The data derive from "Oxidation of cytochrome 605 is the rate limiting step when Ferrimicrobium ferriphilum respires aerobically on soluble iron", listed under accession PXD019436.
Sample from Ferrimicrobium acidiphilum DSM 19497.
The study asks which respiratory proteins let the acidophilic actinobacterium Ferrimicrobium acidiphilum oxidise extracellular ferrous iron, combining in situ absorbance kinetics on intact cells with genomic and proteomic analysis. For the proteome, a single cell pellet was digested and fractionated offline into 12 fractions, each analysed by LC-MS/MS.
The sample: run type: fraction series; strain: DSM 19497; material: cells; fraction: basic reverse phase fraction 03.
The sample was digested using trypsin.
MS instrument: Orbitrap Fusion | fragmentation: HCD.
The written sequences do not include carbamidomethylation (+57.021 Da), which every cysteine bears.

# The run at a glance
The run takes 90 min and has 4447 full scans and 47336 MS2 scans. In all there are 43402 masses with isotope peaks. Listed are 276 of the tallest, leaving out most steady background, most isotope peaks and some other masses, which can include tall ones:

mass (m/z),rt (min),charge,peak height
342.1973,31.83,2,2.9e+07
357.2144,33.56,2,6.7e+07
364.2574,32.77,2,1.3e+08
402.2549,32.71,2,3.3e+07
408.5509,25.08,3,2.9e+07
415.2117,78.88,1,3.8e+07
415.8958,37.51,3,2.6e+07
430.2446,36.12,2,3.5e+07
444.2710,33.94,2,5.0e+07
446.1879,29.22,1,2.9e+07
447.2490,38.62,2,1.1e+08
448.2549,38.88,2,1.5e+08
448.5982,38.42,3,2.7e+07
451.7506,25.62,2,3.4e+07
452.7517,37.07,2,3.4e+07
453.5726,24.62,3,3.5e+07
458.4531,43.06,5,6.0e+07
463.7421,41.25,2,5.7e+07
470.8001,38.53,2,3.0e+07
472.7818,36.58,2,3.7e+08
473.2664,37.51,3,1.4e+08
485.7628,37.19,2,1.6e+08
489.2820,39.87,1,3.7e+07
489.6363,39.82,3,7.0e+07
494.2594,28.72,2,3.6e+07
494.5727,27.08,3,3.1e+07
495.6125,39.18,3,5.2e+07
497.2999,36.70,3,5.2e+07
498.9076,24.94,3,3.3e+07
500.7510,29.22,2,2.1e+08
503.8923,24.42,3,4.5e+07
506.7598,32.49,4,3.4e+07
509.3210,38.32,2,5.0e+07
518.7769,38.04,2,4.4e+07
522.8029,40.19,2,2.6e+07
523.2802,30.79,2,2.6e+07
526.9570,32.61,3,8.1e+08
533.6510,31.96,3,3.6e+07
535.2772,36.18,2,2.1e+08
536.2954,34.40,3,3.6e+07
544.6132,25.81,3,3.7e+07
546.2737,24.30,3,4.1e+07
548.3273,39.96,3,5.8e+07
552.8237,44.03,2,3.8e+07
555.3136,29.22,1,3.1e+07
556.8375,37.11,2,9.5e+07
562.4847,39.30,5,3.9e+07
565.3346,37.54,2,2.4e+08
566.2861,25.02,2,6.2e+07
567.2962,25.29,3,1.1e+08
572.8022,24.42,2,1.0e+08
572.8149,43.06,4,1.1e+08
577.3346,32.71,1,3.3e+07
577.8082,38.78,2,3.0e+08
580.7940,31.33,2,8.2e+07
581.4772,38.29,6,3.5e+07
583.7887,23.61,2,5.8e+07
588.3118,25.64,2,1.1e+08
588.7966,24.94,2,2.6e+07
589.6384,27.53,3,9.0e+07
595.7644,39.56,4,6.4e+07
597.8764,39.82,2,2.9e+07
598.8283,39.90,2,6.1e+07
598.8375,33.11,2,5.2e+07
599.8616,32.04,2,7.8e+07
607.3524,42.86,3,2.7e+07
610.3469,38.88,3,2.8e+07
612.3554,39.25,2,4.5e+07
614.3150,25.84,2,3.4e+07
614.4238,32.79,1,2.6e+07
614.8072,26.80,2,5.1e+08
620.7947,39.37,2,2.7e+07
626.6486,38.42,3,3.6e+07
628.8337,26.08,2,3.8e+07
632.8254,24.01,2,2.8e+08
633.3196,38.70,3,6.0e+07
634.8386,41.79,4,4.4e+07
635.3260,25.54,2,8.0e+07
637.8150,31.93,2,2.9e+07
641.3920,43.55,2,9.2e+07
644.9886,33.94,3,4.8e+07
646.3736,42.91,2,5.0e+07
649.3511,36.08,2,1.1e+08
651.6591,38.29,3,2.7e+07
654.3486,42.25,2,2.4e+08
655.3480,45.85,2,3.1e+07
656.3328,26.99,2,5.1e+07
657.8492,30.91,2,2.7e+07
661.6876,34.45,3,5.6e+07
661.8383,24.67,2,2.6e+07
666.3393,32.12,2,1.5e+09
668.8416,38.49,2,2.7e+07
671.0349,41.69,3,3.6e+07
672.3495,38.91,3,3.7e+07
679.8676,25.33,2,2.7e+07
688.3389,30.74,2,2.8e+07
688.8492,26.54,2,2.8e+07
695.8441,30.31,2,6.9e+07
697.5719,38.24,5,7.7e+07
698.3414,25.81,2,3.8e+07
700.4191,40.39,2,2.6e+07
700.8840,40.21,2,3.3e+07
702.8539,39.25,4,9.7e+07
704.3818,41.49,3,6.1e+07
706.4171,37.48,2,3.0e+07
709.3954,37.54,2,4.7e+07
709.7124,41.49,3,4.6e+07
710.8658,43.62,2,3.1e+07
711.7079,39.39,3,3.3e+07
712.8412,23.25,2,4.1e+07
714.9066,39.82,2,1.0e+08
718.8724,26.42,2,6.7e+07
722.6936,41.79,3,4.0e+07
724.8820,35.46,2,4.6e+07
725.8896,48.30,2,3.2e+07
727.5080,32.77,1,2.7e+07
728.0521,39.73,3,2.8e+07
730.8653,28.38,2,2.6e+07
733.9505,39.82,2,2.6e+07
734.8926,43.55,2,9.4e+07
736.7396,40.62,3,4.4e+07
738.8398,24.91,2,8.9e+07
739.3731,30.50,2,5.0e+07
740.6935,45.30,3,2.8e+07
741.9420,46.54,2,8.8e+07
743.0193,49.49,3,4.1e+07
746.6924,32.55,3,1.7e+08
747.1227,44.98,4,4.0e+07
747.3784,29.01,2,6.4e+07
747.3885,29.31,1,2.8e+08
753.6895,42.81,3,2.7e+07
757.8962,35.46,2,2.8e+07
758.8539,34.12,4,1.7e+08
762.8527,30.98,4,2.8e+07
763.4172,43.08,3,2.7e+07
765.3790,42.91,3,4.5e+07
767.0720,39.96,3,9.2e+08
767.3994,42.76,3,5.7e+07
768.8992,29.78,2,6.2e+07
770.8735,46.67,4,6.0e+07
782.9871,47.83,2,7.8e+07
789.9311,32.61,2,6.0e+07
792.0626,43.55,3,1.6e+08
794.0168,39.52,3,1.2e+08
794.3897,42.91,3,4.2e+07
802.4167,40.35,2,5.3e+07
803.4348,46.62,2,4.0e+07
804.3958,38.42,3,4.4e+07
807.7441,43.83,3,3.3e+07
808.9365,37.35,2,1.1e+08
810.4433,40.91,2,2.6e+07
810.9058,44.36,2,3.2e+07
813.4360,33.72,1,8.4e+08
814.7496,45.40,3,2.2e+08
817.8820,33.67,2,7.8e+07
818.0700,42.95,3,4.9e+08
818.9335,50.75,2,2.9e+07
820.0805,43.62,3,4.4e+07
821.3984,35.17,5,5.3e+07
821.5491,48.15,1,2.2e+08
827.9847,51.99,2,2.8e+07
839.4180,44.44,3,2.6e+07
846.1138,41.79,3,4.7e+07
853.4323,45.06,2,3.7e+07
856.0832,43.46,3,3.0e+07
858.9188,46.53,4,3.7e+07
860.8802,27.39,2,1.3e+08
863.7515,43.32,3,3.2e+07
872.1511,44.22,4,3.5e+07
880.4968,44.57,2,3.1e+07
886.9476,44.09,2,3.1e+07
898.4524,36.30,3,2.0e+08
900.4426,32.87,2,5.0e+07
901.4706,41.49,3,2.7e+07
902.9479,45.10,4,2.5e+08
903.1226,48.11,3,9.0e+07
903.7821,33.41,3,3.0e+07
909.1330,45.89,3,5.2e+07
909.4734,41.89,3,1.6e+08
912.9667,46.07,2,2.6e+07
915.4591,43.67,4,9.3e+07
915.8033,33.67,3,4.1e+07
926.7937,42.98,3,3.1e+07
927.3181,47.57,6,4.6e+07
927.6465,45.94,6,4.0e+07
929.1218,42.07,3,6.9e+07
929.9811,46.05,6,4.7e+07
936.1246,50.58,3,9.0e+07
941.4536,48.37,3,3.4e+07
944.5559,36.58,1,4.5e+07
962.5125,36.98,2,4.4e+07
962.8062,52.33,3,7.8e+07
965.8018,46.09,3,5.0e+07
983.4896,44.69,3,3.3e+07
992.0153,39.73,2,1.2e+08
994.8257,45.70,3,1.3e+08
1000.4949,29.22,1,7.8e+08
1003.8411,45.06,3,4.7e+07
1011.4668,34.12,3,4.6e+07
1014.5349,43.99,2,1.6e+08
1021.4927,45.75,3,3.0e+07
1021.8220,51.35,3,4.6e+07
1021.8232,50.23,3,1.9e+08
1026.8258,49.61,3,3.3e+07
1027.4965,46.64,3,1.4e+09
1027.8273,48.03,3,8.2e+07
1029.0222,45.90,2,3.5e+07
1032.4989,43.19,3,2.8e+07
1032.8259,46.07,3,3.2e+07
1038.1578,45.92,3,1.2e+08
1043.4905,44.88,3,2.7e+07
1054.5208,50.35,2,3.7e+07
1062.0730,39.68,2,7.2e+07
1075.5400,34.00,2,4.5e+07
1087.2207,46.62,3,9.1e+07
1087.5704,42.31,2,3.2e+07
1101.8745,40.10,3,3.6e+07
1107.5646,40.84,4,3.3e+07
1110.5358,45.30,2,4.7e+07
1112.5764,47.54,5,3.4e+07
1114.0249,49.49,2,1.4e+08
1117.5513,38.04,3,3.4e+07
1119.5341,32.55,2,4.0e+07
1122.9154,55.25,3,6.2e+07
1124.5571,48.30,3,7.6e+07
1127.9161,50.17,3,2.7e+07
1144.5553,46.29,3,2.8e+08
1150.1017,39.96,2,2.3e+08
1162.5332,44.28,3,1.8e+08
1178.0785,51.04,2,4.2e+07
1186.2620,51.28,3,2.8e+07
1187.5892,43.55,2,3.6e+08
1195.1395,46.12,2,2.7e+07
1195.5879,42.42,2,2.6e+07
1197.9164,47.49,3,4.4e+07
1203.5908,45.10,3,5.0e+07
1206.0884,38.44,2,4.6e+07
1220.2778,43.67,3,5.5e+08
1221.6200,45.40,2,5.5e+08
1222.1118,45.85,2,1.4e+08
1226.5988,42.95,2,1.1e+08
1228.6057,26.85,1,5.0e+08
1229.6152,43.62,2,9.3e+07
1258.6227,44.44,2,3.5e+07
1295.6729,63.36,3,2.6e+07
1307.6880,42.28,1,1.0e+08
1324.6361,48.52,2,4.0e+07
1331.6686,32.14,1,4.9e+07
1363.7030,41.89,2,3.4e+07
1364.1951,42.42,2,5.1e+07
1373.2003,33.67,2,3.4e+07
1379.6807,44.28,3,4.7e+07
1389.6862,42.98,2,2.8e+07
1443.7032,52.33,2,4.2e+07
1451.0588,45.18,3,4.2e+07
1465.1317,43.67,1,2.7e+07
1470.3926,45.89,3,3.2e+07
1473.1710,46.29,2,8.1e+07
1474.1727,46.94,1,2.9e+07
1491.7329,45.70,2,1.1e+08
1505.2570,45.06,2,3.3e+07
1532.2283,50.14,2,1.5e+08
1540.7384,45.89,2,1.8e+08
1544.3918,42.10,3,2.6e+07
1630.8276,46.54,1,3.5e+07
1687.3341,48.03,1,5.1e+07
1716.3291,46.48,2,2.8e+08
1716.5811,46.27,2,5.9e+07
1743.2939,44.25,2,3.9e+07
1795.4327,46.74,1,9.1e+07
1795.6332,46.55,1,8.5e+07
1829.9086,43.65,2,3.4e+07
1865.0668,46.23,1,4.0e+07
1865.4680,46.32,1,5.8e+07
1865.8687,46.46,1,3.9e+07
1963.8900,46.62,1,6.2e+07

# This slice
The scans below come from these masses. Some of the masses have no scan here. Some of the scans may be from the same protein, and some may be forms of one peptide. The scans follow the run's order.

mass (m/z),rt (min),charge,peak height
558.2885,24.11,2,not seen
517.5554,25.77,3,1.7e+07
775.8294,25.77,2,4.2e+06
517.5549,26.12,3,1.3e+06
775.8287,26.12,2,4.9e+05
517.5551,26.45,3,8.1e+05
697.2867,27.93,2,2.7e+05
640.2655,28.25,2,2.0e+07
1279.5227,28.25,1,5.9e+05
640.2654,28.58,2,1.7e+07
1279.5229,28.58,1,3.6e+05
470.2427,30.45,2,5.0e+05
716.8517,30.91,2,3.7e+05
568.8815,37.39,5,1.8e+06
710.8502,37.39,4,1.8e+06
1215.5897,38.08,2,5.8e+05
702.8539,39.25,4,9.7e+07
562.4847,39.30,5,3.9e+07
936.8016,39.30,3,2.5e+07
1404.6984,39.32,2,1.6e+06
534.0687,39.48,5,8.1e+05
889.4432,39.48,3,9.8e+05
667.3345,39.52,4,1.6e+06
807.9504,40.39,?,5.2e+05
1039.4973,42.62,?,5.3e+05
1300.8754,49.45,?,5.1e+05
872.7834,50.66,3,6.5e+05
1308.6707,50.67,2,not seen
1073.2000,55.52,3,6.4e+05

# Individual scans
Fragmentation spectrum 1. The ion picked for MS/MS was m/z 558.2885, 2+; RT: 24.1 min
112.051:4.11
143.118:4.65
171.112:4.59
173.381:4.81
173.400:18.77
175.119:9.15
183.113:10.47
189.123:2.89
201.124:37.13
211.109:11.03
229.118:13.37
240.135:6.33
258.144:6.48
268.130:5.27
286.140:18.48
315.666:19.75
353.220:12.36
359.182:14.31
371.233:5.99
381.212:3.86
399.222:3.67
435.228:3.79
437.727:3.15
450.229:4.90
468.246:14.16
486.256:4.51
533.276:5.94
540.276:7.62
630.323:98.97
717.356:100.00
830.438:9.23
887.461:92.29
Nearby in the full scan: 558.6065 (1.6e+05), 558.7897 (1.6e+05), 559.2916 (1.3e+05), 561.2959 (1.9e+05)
Leading candidate: EVGLSPTAADR
Chance of being right: 99%
Annotated peaks: 175.12: y1, 533.28: y5, 630.32: y6, 315.67: y6^2, 717.36: y7, 359.18: y7^2, 830.44: y8, 887.46: y9, 229.12: b2, 286.14: b3, 399.22: b4, 486.26: b5, 435.23: y9-H2O^2, 211.11: b2-H2O, 268.13: b3-H2O, 381.21: b4-H2O, 468.25: b5-H2O, 201.12: a2, 258.14: a3, 371.23: a4, 143.12: int GL-CO, 171.11: int GL

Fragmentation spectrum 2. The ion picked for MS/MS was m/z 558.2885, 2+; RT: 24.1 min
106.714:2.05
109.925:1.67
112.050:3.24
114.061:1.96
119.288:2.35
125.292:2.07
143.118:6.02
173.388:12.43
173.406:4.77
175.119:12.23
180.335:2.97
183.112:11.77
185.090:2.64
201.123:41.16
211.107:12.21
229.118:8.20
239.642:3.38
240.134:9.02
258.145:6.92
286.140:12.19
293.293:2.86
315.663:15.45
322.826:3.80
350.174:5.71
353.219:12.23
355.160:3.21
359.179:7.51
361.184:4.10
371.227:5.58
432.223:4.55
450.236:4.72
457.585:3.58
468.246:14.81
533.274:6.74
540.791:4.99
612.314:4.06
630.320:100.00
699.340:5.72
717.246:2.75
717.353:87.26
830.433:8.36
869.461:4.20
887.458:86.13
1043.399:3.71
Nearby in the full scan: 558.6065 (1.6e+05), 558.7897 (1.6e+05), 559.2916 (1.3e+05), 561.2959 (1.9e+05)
Same precursor as scan 1 and at about the same time. Shared peaks include scan 1's y1, y5, y6, y6^2, y7, y7^2, y8 and y9.
Leading candidate: EVGLSPTAADR
Chance of being right: 99%
Annotated peaks: 175.12: y1, 361.18: y3, 432.22: y4, 533.27: y5, 630.32: y6, 315.66: y6^2, 717.35: y7, 359.18: y7^2, 830.43: y8, 887.46: y9, 229.12: b2, 286.14: b3, 612.31: y6-H2O, 699.34: y7-H2O, 350.17: y7-H2O^2, 211.11: b2-H2O, 468.25: b5-H2O, 201.12: a2, 258.15: a3, 185.09: int SP

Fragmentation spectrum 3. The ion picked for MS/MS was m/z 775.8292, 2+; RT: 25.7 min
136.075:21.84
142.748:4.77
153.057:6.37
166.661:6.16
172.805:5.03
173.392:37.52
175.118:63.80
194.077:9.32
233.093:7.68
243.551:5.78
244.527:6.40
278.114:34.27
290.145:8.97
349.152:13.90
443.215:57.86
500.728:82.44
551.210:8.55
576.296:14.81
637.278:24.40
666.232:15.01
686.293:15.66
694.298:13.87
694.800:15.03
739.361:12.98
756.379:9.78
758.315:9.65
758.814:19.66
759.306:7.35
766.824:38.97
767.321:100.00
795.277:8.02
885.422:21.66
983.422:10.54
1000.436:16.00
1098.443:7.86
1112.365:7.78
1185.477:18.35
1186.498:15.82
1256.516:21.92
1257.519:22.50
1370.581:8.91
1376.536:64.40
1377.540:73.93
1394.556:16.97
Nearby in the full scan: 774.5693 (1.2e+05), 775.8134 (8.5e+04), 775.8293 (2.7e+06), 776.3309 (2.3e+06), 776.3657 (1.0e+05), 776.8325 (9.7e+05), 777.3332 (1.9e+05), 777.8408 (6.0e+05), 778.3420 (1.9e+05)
Leading candidate: YNASDDQ[+0.9840]YFRDR
Chance of being right: 99%
Annotated peaks: 175.12: y1, 290.15: y2, 756.38: y5, 885.42: y6, 443.22: y6^2, 1000.44: y7, 500.73: y7^2, 637.28: y10^2, 694.30: y11^2, 278.11: b2, 349.15: b3, 551.21: b5, 666.23: b6, 795.28: b7, 1376.54: b11, 576.30: y4-NH3, 739.36: y5-NH3, 983.42: y7-NH3, 1098.44: y8-NH3, 1185.48: y9-NH3, 1256.52: y10-NH3, 766.82: p-H2O^2, 767.32: p-NH3^2, 136.08: imm(Y), 694.80: y11^2 isotope, 1257.52: y10-NH3 isotope, 1377.54: b11 isotope

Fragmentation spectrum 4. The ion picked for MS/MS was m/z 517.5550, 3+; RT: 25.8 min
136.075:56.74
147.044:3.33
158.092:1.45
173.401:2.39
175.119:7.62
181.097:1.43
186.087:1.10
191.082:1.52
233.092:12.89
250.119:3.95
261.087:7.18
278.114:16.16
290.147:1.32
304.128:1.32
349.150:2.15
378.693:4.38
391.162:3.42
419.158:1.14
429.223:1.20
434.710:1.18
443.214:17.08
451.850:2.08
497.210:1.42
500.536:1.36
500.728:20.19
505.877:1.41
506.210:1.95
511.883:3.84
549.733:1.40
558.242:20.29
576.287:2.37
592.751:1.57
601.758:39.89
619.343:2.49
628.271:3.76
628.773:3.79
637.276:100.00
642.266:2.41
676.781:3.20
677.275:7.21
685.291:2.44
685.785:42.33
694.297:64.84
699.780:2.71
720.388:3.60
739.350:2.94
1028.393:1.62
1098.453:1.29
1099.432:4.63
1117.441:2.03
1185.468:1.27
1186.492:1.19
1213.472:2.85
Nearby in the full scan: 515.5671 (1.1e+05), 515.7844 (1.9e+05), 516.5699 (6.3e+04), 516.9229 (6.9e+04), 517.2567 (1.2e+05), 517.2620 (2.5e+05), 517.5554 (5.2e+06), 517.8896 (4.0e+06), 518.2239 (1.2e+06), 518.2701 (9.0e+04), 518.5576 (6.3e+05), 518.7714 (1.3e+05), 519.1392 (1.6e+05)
The same neutral mass as scan 3, at another charge and at about the same time. Shared peaks include scan 3's b2, b3, y1, y2, y6^2, y7^2, y10^2 and y11^2.
Leading candidate: YNASDDQ[+0.9840]YFRDR
Chance of being right: 99%
Annotated peaks: 175.12: y1, 290.15: y2, 378.69: y5^2, 443.21: y6^2, 500.73: y7^2, 558.24: y8^2, 601.76: y9^2, 637.28: y10^2, 694.30: y11^2, 278.11: b2, 349.15: b3, 158.09: y1-NH3, 429.22: y3-NH3, 576.29: y4-NH3, 739.35: y5-NH3, 1098.45: y8-NH3, 549.73: y8-NH3^2, 592.75: y9-H2O^2, 628.27: y10-H2O^2, 685.29: y11-H2O^2, 685.79: y11-NH3^2, 261.09: b2-NH3, 419.16: b4-NH3, 250.12: a2, 511.88: p-NH3^3, 186.09: int NA, 136.08: imm(Y), 628.77: y10-H2O^2 isotope

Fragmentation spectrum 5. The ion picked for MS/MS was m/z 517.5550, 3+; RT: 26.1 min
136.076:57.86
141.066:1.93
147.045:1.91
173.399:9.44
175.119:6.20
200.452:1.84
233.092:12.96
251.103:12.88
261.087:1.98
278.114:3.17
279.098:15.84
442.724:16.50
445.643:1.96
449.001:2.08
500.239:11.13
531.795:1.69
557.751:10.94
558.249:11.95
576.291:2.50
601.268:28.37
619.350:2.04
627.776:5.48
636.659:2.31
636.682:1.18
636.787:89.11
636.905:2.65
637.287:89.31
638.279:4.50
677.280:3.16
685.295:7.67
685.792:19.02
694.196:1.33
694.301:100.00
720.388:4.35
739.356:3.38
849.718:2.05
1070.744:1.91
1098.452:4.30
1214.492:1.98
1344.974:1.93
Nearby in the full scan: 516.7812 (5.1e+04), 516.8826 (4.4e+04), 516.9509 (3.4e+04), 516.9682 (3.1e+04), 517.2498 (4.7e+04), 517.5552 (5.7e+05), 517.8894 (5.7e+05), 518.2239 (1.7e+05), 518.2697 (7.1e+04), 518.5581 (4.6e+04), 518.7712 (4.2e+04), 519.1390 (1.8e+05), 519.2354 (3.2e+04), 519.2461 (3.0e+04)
Leading candidate: no peptide assigned

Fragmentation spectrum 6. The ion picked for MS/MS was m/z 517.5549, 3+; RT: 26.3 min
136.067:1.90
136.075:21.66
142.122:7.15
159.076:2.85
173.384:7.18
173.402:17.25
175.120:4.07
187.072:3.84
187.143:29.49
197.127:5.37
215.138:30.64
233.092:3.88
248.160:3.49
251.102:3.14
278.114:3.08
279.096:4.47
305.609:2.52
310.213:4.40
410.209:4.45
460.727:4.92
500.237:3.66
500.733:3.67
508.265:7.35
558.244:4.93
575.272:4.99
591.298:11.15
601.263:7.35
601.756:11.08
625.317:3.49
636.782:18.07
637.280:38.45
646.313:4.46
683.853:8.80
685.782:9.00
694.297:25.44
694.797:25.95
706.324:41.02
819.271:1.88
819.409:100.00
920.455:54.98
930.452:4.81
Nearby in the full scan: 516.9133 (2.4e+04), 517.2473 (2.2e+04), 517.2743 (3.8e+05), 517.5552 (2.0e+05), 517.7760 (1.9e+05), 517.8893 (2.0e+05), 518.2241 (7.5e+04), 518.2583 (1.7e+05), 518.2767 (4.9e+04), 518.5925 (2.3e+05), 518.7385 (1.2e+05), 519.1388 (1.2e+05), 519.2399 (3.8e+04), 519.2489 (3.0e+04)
Same precursor as scan 4 and at about the same time. Shared peaks include that scan's b2, y1, y7^2, y8^2, y9^2, y10^2 and y11^2.
Leading candidate: YNASDDQ[+0.9840]YFRDR
Chance of being right: 85%
Annotated peaks: 175.12: y1, 500.73: y7^2, 558.24: y8^2, 601.76: y9^2, 637.28: y10^2, 694.30: y11^2, 278.11: b2, 685.78: y11-NH3^2, 136.08: imm(Y), 694.80: y11^2 isotope

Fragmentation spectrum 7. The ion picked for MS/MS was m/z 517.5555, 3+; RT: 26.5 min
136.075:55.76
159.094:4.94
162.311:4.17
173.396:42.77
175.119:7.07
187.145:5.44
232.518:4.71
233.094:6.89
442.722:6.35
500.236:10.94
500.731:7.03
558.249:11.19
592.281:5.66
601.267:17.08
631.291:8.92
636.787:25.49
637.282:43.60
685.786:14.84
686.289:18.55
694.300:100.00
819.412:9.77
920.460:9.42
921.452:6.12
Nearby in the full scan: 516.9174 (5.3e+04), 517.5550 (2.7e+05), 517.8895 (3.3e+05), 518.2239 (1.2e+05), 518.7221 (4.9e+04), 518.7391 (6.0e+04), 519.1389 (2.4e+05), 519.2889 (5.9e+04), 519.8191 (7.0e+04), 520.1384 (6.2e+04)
Leading candidate: no peptide assigned

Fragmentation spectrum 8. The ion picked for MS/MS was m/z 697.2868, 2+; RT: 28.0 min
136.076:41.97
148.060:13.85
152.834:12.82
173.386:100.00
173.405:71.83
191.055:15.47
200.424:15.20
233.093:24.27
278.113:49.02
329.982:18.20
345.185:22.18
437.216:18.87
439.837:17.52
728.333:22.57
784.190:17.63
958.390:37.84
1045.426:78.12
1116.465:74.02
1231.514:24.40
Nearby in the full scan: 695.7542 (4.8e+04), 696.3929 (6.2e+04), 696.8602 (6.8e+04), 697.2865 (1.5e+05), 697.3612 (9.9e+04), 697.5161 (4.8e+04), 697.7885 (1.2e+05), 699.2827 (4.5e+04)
Leading candidate: YNASDDQYFRD
Chance of being right: 99%
Annotated peaks: 437.22: y3, 728.33: y5, 958.39: y7, 1045.43: y8, 1116.47: y9, 278.11: b2, 136.08: imm(Y)

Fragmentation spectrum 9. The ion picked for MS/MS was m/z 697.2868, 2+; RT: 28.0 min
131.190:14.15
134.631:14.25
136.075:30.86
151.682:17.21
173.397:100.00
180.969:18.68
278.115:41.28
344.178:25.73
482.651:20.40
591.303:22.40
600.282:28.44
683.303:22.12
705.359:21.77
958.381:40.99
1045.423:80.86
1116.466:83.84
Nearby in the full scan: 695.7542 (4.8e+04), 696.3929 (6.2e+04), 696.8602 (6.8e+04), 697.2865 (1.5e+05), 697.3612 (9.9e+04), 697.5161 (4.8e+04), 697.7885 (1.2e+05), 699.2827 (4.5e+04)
Same precursor as scan 8 and at about the same time. Recurring here: that scan's b2, y7, y8 and y9.
Leading candidate: YNASDDQYFRD
Chance of being right: 90%
Annotated peaks: 600.28: y4, 958.38: y7, 1045.42: y8, 1116.47: y9, 278.12: b2, 136.08: imm(Y)

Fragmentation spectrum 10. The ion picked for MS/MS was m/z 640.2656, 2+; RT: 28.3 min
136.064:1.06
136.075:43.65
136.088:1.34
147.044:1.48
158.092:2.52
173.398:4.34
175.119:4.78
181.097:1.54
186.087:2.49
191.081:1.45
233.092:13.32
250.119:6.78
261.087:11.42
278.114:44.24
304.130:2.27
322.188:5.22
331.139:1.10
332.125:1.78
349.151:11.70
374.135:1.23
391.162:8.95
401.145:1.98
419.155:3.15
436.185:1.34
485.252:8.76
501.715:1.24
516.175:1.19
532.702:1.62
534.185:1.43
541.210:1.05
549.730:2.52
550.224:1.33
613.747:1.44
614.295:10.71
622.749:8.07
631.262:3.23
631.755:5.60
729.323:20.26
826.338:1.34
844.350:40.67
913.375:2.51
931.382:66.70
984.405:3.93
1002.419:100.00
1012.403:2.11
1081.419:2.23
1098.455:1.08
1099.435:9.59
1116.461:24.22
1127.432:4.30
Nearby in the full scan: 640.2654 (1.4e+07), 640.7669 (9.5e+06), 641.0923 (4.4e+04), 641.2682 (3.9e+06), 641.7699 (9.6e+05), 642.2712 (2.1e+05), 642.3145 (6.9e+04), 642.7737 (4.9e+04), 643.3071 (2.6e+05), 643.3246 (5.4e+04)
Against scan 6, the neutral mass is about 271.13 Da lighter. Recurring here: that scan's b2 and y1. Shifted by that mass, divided by the ion's charge: scan 6's y10^2 to 501.72 (y8^2 here).
Leading candidate: YNASDDQ[+0.9840]YFR
Chance of being right: 99%
Annotated peaks: 175.12: y1, 322.19: y2, 485.25: y3, 614.30: y4, 729.32: y5, 844.35: y6, 931.38: y7, 1002.42: y8, 501.72: y8^2, 1116.46: y9, 278.11: b2, 349.15: b3, 436.19: b4, 158.09: y1-NH3, 826.34: y6-H2O, 913.38: y7-H2O, 984.41: y8-H2O, 1098.46: y9-H2O, 1099.44: y9-NH3, 549.73: y9-H2O^2, 550.22: y9-NH3^2, 261.09: b2-NH3, 331.14: b3-H2O, 332.13: b3-NH3, 419.16: b4-NH3, 534.19: b5-NH3, 250.12: a2, 631.26: p-H2O^2, 631.76: p-NH3^2, 186.09: int NA, 136.08: imm(Y)

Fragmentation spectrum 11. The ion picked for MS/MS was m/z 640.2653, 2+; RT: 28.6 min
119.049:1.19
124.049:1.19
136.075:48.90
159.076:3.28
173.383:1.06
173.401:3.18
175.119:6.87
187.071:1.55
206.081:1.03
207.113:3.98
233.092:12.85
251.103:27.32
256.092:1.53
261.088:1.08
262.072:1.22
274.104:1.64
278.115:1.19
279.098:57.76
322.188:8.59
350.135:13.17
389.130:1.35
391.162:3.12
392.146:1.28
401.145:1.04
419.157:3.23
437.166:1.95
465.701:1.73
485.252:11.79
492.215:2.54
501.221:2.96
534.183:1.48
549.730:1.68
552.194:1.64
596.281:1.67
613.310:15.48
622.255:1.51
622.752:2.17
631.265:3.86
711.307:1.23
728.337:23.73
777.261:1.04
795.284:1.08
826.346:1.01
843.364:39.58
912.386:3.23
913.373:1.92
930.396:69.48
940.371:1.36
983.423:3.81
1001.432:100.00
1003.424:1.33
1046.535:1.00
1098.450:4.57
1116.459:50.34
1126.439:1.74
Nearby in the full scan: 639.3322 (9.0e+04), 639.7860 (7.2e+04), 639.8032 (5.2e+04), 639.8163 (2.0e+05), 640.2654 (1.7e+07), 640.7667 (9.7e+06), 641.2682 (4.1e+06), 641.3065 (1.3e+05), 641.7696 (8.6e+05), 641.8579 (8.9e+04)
Same precursor as scan 10 and at about the same time. A modification may sit on another residue here, which would move the fragments between the two sites. The peaks in common include that scan's y1, y2, y3 and y9.
Leading candidate: YN[+0.9840]ASDDQYFR
Chance of being right: 99%
Annotated peaks: 175.12: y1, 322.19: y2, 485.25: y3, 613.31: y4, 728.34: y5, 843.36: y6, 930.40: y7, 465.70: y7^2, 1001.43: y8, 501.22: y8^2, 1116.46: y9, 279.10: b2, 350.14: b3, 437.17: b4, 552.19: b5, 795.28: b7, 596.28: y4-NH3, 711.31: y5-NH3, 912.39: y7-H2O, 913.37: y7-NH3, 983.42: y8-H2O, 492.22: y8-H2O^2, 1098.45: y9-H2O, 549.73: y9-H2O^2, 261.09: b2-H2O, 262.07: b2-NH3, 419.16: b4-H2O, 534.18: b5-H2O, 251.10: a2, 631.27: p-H2O^2, 159.08: int AS, 187.07: int N[+0.9840]A, 256.09: int N[+0.9840]AS-H2O, 274.10: int N[+0.9840]AS, 389.13: int N[+0.9840]ASD, 136.08: imm(Y)

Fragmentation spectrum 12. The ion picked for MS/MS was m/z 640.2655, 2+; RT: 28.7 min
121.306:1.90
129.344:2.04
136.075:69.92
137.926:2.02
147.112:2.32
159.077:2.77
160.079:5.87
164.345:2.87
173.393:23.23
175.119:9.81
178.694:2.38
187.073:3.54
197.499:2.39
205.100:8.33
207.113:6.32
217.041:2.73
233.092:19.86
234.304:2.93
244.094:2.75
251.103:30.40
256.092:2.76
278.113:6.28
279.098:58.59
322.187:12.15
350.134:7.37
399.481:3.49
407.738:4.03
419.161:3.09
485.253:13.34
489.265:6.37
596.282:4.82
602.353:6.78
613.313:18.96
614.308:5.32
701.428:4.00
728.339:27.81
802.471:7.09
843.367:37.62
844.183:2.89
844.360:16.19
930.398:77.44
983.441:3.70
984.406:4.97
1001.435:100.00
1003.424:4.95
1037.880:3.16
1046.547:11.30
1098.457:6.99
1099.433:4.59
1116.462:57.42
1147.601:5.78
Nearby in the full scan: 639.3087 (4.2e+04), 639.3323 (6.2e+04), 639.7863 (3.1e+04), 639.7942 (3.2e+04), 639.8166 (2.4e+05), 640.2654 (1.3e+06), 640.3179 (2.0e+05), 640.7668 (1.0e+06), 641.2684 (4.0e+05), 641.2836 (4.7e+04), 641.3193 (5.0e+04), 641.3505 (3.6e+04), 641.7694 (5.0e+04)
The same precursor as scan 10 and at about the same time. A modification may sit on another residue here, which would move the fragments between the two sites. The peaks in common include that scan's y1, y2, y3 and y9.
Leading candidate: YN[+0.9840]ASDDQYFR
Chance of being right: 99%
Annotated peaks: 175.12: y1, 322.19: y2, 485.25: y3, 613.31: y4, 728.34: y5, 843.37: y6, 930.40: y7, 1001.44: y8, 1116.46: y9, 279.10: b2, 350.13: b3, 596.28: y4-NH3, 984.41: y8-NH3, 1098.46: y9-H2O, 1099.43: y9-NH3, 419.16: b4-H2O, 251.10: a2, 159.08: int AS, 187.07: int N[+0.9840]A, 244.09: int DQ, 136.08: imm(Y)

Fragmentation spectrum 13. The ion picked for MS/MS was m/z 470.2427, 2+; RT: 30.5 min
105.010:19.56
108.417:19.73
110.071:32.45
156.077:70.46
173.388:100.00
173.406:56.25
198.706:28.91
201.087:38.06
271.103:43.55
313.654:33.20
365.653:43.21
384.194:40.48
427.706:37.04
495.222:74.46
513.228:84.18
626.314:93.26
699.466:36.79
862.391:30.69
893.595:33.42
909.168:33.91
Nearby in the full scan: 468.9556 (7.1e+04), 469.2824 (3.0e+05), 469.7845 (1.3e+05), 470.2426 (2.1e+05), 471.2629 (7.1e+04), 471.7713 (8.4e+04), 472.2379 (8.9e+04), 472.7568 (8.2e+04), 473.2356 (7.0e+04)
Leading candidate: EAIIELDH
Chance of being right: 99%
Annotated peaks: 156.08: y1, 271.10: y2, 513.23: y4, 626.31: y5, 201.09: b2, 495.22: y4-H2O, 110.07: imm(H)

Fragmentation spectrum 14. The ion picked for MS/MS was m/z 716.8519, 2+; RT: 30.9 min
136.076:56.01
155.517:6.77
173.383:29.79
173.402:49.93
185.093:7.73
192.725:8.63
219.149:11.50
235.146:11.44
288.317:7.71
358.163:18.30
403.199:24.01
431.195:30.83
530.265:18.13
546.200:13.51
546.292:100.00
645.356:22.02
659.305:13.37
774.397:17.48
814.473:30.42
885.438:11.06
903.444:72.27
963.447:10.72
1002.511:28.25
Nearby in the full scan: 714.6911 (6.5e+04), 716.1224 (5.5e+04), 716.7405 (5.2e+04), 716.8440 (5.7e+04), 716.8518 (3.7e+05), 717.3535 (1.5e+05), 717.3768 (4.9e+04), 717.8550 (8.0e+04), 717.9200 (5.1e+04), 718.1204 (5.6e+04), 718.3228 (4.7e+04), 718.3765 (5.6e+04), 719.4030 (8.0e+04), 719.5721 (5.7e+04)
Leading candidate: EPFGVESGRW[+15.9949]PR
Chance of being right: 30%
Next best: EPFGVESGRWP[+15.9949]R 5%
The peaks do not settle the modification site.
Annotated peaks (best match): 774.40: y6, 903.44: y7, 1002.51: y8, 431.20: b4, 530.27: b5, 659.31: b6, 885.44: y7-H2O, 403.20: a4

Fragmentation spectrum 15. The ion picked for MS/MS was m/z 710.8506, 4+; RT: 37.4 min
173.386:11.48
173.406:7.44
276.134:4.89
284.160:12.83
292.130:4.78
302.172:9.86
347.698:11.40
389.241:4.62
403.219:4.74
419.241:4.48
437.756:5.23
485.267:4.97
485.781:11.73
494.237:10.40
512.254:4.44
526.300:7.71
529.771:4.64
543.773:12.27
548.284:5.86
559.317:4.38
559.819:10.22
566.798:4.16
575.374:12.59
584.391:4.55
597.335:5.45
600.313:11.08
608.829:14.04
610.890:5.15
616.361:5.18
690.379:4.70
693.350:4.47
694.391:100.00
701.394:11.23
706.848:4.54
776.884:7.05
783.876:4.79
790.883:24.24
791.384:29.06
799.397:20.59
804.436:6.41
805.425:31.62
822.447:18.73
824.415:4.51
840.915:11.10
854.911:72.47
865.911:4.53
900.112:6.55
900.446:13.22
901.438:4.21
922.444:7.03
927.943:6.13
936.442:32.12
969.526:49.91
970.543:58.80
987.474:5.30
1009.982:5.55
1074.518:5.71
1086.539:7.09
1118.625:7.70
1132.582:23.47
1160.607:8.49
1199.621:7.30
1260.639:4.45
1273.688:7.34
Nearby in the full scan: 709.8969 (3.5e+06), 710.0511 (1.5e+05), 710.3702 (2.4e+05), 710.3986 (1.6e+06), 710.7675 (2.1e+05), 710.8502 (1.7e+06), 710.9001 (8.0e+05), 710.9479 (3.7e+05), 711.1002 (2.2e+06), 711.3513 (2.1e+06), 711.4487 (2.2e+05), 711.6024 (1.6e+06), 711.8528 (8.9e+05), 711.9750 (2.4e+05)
Leading candidate: AAEVNHHLDVLW[+31.9898]YQYFQPAHLEK
Chance of being right: 80%
Annotated peaks: 389.24: y3, 526.30: y4, 597.34: y5, 694.39: y6, 347.70: y6^2, 822.45: y7, 969.53: y8, 485.27: y8^2, 1132.58: y9, 566.80: y9^2, 1260.64: y10, 900.11: y21^3, 987.47: b9, 494.24: b9^2, 1086.54: b10, 543.77: b10^2, 1199.62: b11, 600.31: b11^2, 790.88: b13^2, 854.91: b14^2, 936.44: b15^2, 1009.98: b16^2, 804.44: y7-H2O, 805.43: y7-NH3, 403.22: y7-NH3^2, 276.13: int FQ, 292.13: int YQ, 419.24: int PAHL, 548.28: int PAHLE, 791.38: b13^2 isotope, 900.45: y21^3 isotope

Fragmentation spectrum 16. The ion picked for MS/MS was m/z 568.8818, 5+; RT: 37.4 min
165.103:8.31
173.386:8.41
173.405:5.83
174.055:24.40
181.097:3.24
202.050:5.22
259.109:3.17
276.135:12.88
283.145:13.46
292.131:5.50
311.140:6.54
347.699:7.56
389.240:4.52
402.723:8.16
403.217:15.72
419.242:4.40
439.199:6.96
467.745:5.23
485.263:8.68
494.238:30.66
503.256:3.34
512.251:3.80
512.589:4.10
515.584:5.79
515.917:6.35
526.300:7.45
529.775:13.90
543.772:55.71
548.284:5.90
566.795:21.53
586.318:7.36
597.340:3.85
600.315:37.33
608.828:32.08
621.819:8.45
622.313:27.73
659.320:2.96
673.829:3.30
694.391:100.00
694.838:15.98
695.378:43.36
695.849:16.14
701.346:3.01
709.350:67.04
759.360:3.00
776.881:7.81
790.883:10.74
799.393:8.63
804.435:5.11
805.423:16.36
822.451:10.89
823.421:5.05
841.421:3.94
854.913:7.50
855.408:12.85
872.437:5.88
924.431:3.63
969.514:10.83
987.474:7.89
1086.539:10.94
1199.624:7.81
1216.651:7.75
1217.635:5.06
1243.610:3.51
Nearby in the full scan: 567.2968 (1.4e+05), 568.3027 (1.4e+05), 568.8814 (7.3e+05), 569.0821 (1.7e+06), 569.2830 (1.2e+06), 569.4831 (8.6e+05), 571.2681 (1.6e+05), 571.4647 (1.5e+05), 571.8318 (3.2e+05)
Leading candidate: AAEVNHHLDVLW[+31.9898]YQYFQPAHLEK
Chance of being right: 90%
Annotated peaks: 389.24: y3, 526.30: y4, 597.34: y5, 694.39: y6, 347.70: y6^2, 822.45: y7, 969.51: y8, 485.26: y8^2, 566.80: y9^2, 759.36: b7, 872.44: b8, 987.47: b9, 494.24: b9^2, 1086.54: b10, 543.77: b10^2, 1199.62: b11, 600.32: b11^2, 709.35: b12^2, 790.88: b13^2, 854.91: b14^2, 804.44: y7-H2O, 805.42: y7-NH3, 402.72: y7-H2O^2, 403.22: y7-NH3^2, 1243.61: y10-NH3, 621.82: y10-H2O^2, 622.31: y10-NH3^2, 855.41: b8-NH3, 276.14: int FQ, 283.15: int YF-CO, 292.13: int YQ, 311.14: int YF, 419.24: int PAHL, 439.20: int QYF, 548.28: int PAHLE

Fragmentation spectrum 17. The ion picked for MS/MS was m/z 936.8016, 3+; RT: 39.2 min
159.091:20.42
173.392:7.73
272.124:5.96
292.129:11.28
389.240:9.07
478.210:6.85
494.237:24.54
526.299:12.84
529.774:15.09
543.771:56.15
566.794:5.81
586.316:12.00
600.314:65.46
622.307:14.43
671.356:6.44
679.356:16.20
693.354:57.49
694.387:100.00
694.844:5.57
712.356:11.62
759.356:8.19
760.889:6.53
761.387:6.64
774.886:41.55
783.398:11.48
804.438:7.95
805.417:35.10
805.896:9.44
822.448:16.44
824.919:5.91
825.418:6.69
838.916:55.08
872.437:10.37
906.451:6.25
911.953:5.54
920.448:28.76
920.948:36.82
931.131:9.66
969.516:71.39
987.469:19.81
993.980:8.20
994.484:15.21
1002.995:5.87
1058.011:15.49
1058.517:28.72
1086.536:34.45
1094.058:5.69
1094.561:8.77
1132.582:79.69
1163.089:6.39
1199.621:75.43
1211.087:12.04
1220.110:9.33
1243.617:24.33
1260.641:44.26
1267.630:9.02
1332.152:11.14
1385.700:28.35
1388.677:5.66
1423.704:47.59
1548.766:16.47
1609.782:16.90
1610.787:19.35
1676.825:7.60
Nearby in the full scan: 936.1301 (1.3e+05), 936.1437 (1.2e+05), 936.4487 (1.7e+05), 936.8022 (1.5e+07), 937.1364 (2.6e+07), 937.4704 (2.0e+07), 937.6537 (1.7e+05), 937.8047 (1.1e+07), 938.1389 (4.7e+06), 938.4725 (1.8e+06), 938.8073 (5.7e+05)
Against scan 16, this peptide measures about 31.99 Da lighter. Recurring here: scan 16's b11, b11^2, y3, y4, y6, y7, y8 and y9^2. Moved by the same mass, divided by the ion's charge: that scan's b12^2 to 693.35, b13^2 to 774.89, b14^2 to 838.92.
Leading candidate: AAEVNHHLDVLWYQYFQPAHLEK
Chance of being right: 99%
Annotated peaks: 389.24: y3, 526.30: y4, 694.39: y6, 822.45: y7, 969.52: y8, 1132.58: y9, 566.79: y9^2, 1260.64: y10, 1423.70: y11, 712.36: y11^2, 1609.78: y12, 1094.06: y17^2, 272.12: b3, 759.36: b7, 872.44: b8, 987.47: b9, 494.24: b9^2, 1086.54: b10, 543.77: b10^2, 1199.62: b11, 600.31: b11^2, 1385.70: b12, 693.35: b12^2, 1548.77: b13, 774.89: b13^2, 1676.83: b14, 838.92: b14^2, 920.45: b15^2, 993.98: b16^2, 1058.01: b17^2, 804.44: y7-H2O, 805.42: y7-NH3, 1243.62: y10-NH3, 1211.09: y19-NH3^2, 931.13: p-NH3^3, 292.13: int YQ, 478.21: int WYQ, 159.09: imm(W), 920.95: b15^2 isotope, 994.48: b16^2 isotope, 1058.52: b17^2 isotope, 1094.56: y17^2 isotope, 1610.79: y12 isotope

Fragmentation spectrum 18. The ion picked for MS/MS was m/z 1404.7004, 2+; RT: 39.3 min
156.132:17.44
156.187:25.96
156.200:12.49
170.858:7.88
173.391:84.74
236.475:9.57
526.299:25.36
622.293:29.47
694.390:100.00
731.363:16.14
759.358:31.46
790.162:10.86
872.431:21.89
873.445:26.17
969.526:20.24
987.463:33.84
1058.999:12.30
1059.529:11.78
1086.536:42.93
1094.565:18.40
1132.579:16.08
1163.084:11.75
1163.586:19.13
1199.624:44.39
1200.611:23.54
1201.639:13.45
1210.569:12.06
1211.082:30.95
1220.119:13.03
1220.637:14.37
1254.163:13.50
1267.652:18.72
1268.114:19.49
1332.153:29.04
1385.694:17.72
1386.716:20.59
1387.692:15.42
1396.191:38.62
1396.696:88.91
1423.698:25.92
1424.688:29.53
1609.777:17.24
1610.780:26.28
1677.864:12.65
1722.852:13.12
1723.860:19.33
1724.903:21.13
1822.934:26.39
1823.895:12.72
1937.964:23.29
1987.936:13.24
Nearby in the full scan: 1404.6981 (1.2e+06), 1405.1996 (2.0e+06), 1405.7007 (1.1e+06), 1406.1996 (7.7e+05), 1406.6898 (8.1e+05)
The same neutral mass as scan 17, in a different charge state and at about the same time. The peaks in common include scan 17's b11, b12, y4, y6, y8, y9, y11 and y12.
Leading candidate: AAEVNHHLDVLWYQYFQPAHLEK
Chance of being right: 99%
Annotated peaks: 526.30: y4, 694.39: y6, 969.53: y8, 1132.58: y9, 1423.70: y11, 1609.78: y12, 1722.85: y13, 622.29: b6, 759.36: b7, 872.43: b8, 987.46: b9, 1086.54: b10, 1199.62: b11, 1385.69: b12, 1210.57: b20^2, 1211.08: y19-NH3^2, 731.36: a7, 1396.19: p-NH3^2, 1396.70: p-NH3^2 isotope, 1610.78: y12 isotope, 1723.86: y13 isotope

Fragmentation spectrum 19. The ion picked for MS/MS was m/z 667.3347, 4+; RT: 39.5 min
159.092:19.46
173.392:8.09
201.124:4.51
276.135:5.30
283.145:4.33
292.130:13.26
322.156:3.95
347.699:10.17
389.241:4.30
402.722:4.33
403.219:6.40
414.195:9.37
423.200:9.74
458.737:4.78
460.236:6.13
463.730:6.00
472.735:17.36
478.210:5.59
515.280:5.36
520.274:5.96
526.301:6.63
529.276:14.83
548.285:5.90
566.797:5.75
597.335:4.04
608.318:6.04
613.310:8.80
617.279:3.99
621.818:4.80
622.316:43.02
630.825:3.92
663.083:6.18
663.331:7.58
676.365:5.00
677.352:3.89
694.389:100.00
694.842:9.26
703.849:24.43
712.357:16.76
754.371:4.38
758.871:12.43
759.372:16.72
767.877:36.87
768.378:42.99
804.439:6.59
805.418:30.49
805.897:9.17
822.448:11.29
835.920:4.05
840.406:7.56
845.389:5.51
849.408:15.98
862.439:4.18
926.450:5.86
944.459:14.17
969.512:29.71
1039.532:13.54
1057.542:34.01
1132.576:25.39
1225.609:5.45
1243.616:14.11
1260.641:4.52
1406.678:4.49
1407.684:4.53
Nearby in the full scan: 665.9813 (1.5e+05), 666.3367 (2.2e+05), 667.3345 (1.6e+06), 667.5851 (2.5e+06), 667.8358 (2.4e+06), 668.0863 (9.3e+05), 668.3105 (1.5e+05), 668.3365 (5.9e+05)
Against scan 17, the neutral mass is about 142.07 Da lighter. The peaks in common include scan 17's y4, y6, y7, y8, y9, y9^2, y10 and y11^2. Moved by the same mass, divided by the ion's charge: scan 17's b7 to 617.28 (b5 here), b9 to 845.39 (b7 here), b9^2 to 423.20 (b7^2 here), b10 to 944.46 (b8 here), b10^2 to 472.74 (b8^2 here).
Leading candidate: EVNHHLDVLWYQYFQPAHLEK
Chance of being right: 99%
Annotated peaks: 389.24: y3, 526.30: y4, 597.34: y5, 694.39: y6, 347.70: y6^2, 822.45: y7, 969.51: y8, 1132.58: y9, 566.80: y9^2, 1260.64: y10, 630.83: y10^2, 712.36: y11^2, 617.28: b5, 845.39: b7, 423.20: b7^2, 944.46: b8, 472.74: b8^2, 1057.54: b9, 529.28: b9^2, 1243.62: b10, 622.32: b10^2, 1406.68: b11, 703.85: b11^2, 767.88: b12^2, 849.41: b13^2, 804.44: y7-H2O, 805.42: y7-NH3, 402.72: y7-H2O^2, 403.22: y7-NH3^2, 621.82: y10-H2O^2, 414.20: b7-H2O^2, 926.45: b8-H2O, 463.73: b8-H2O^2, 1039.53: b9-H2O, 520.27: b9-H2O^2, 1225.61: b10-H2O, 613.31: b10-H2O^2, 694.84: b11-H2O^2, 758.87: b12-H2O^2, 759.37: b12-NH3^2, 840.41: b13-H2O^2, 201.12: a2, 663.08: p-NH3^4, 276.14: int FQ, 292.13: int YQ, 478.21: int WYQ, 548.29: int PAHLE, 159.09: imm(W), 663.33: p-NH3^4 isotope, 768.38: b12^2 isotope, 1407.68: b11 isotope

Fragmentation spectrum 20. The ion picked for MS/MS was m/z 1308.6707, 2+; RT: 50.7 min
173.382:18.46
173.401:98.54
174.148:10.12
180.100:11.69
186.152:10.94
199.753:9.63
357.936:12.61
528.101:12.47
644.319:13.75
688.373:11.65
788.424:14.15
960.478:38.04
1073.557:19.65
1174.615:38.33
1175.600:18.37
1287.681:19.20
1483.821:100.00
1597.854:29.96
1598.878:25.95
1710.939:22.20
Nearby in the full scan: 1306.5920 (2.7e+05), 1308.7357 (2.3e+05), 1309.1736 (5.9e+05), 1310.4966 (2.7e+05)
Leading candidate: VFQDPMTSLNPVLTIGDQIAETAR
Chance of being right: 90%
Annotated peaks: 788.42: y7, 960.48: y9, 1073.56: y10, 1174.62: y11, 1287.68: y12, 1483.82: y14, 1597.85: y15, 1710.94: y16

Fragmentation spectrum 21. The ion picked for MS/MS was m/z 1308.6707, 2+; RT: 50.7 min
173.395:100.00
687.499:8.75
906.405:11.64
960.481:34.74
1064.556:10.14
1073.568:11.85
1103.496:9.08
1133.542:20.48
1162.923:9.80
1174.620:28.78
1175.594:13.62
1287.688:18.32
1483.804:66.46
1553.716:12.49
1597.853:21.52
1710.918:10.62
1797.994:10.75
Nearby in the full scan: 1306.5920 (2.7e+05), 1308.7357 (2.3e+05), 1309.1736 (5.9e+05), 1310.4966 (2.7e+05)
Same precursor as scan 20 and at about the same time. Recurring here: scan 20's y9, y10, y11, y12, y14, y15 and y16.
Leading candidate: VFQDPMTSLNPVLTIGDQIAETAR
Chance of being right: 90%
Annotated peaks: 960.48: y9, 1073.57: y10, 1174.62: y11, 1287.69: y12, 1483.80: y14, 1597.85: y15, 1710.92: y16, 1797.99: y17, 906.41: b8, 1133.54: b10

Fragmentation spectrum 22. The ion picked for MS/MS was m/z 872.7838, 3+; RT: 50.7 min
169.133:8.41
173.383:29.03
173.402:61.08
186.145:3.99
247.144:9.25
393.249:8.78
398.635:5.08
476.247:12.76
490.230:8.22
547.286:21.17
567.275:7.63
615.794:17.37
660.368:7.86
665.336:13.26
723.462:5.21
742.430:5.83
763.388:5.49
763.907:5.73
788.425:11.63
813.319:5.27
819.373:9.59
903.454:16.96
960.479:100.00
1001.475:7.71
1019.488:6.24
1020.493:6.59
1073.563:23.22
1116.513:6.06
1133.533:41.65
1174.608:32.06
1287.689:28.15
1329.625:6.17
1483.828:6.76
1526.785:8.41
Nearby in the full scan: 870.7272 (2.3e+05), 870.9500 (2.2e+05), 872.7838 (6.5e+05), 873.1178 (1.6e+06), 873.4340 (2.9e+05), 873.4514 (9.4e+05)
The same neutral mass as scan 20, in a different charge state and at about the same time. Recurring here: that scan's y7, y9, y10, y11, y12 and y14.
Leading candidate: VFQDPMTSLNPVLTIGDQIAETAR
Chance of being right: 99%
Annotated peaks: 476.25: y4, 547.29: y5, 660.37: y6, 788.43: y7, 903.45: y8, 960.48: y9, 1073.56: y10, 1174.61: y11, 1287.69: y12, 1483.83: y14, 247.14: b2, 490.23: b4, 819.37: b7, 1019.49: b9, 1133.53: b10, 1001.48: b9-H2O, 1116.51: b10-NH3, 1020.49: b9 isotope

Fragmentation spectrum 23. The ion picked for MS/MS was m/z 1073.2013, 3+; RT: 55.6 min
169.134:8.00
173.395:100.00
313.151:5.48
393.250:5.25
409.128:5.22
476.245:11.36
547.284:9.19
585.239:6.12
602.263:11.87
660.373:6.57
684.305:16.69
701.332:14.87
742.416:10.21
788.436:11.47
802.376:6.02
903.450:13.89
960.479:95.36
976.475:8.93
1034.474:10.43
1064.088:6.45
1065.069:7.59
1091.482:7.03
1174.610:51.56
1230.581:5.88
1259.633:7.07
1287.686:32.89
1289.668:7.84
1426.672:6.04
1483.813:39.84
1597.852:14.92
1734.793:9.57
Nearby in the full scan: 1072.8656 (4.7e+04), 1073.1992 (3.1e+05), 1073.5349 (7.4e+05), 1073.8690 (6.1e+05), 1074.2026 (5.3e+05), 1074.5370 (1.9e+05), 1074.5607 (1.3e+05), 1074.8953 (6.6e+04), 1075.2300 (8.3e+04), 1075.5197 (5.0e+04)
Compared with scan 22, this peptide measures about 601.25 Da heavier. The peaks in common include that scan's y5, y6, y7, y8, y9, y11, y12 and y14. Moved by the same mass: scan 22's b4 to 1091.48 (b10 here), b10 to 1734.79 (b16 here).
Leading candidate: GNDIAMVFQDPMTSLNPVLTIGDQIAETAR
Chance of being right: 90%
Annotated peaks: 476.25: y4, 547.28: y5, 660.37: y6, 788.44: y7, 903.45: y8, 960.48: y9, 1174.61: y11, 1287.69: y12, 1483.81: y14, 742.42: y14^2, 1597.85: y15, 602.26: b6, 701.33: b7, 976.48: b9, 1091.48: b10, 1734.79: b16, 585.24: b6-NH3, 684.31: b7-NH3

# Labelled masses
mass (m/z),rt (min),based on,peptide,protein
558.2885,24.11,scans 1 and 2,EVGLSPTAADR,gsiA2
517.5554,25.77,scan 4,YNASDDQ[+0.9840]YFRDR,sodN
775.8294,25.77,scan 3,YNASDDQ[+0.9840]YFRDR,sodN
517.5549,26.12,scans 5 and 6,YNASDDQ[+0.9840]YFRDR,sodN
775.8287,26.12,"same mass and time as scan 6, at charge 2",YNASDDQ[+0.9840]YFRDR,sodN
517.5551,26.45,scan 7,unlabelled,-
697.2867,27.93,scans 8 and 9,YNASDDQYFRD,sodN
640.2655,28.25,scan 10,YNASDDQ[+0.9840]YFR,sodN
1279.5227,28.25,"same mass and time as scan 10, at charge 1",YNASDDQ[+0.9840]YFR,sodN
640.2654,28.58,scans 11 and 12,YN[+0.9840]ASDDQYFR,sodN
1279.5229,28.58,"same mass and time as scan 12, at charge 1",YN[+0.9840]ASDDQYFR,sodN
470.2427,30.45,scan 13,EAIIELDH,gsiA2
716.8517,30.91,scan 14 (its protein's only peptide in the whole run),EPFGVESGRW[+15.9949]PR (only a guess),"priA1, if the peptide is right (rests on one peptide)"
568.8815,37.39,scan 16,AAEVNHHLDVLW[+31.9898]YQYFQPAHLEK,sodN
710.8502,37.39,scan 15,AAEVNHHLDVLW[+31.9898]YQYFQPAHLEK (uncertain),"sodN, if the peptide is right"
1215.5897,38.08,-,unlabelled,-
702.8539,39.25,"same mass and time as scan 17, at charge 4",AAEVNHHLDVLWYQYFQPAHLEK,sodN
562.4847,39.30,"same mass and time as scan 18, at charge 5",AAEVNHHLDVLWYQYFQPAHLEK,sodN
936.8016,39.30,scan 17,AAEVNHHLDVLWYQYFQPAHLEK,sodN
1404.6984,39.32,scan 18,AAEVNHHLDVLWYQYFQPAHLEK,sodN
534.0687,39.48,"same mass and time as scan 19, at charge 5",EVNHHLDVLWYQYFQPAHLEK,sodN
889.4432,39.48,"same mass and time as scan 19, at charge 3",EVNHHLDVLWYQYFQPAHLEK,sodN
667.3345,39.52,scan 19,EVNHHLDVLWYQYFQPAHLEK,sodN
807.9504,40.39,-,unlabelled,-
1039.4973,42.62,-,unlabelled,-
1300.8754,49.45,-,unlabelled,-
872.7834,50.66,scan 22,VFQDPMTSLNPVLTIGDQIAETAR,gsiA2
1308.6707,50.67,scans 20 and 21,VFQDPMTSLNPVLTIGDQIAETAR,gsiA2
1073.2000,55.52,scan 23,GNDIAMVFQDPMTSLNPVLTIGDQIAETAR,gsiA2

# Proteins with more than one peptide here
- Scans 1, 2, 13, 20, 21, 22 and 23: 4 peptides of Glutathione import ATP-binding protein GsiA (gsiA2, A0A0D8FYC1). These scans cover residues 88-117, 344-351 and 483-493 of its 679 residues.
- Scans 3, 4, 6, 8, 9, 10, 11, 12, 16, 17, 18 and 19: 5 peptides of Superoxide dismutase [Ni] (sodN, A0A0D8FWJ3). These scans cover residues 115-126 and 135-157 of its 203 residues. Scan 15 may belong here too.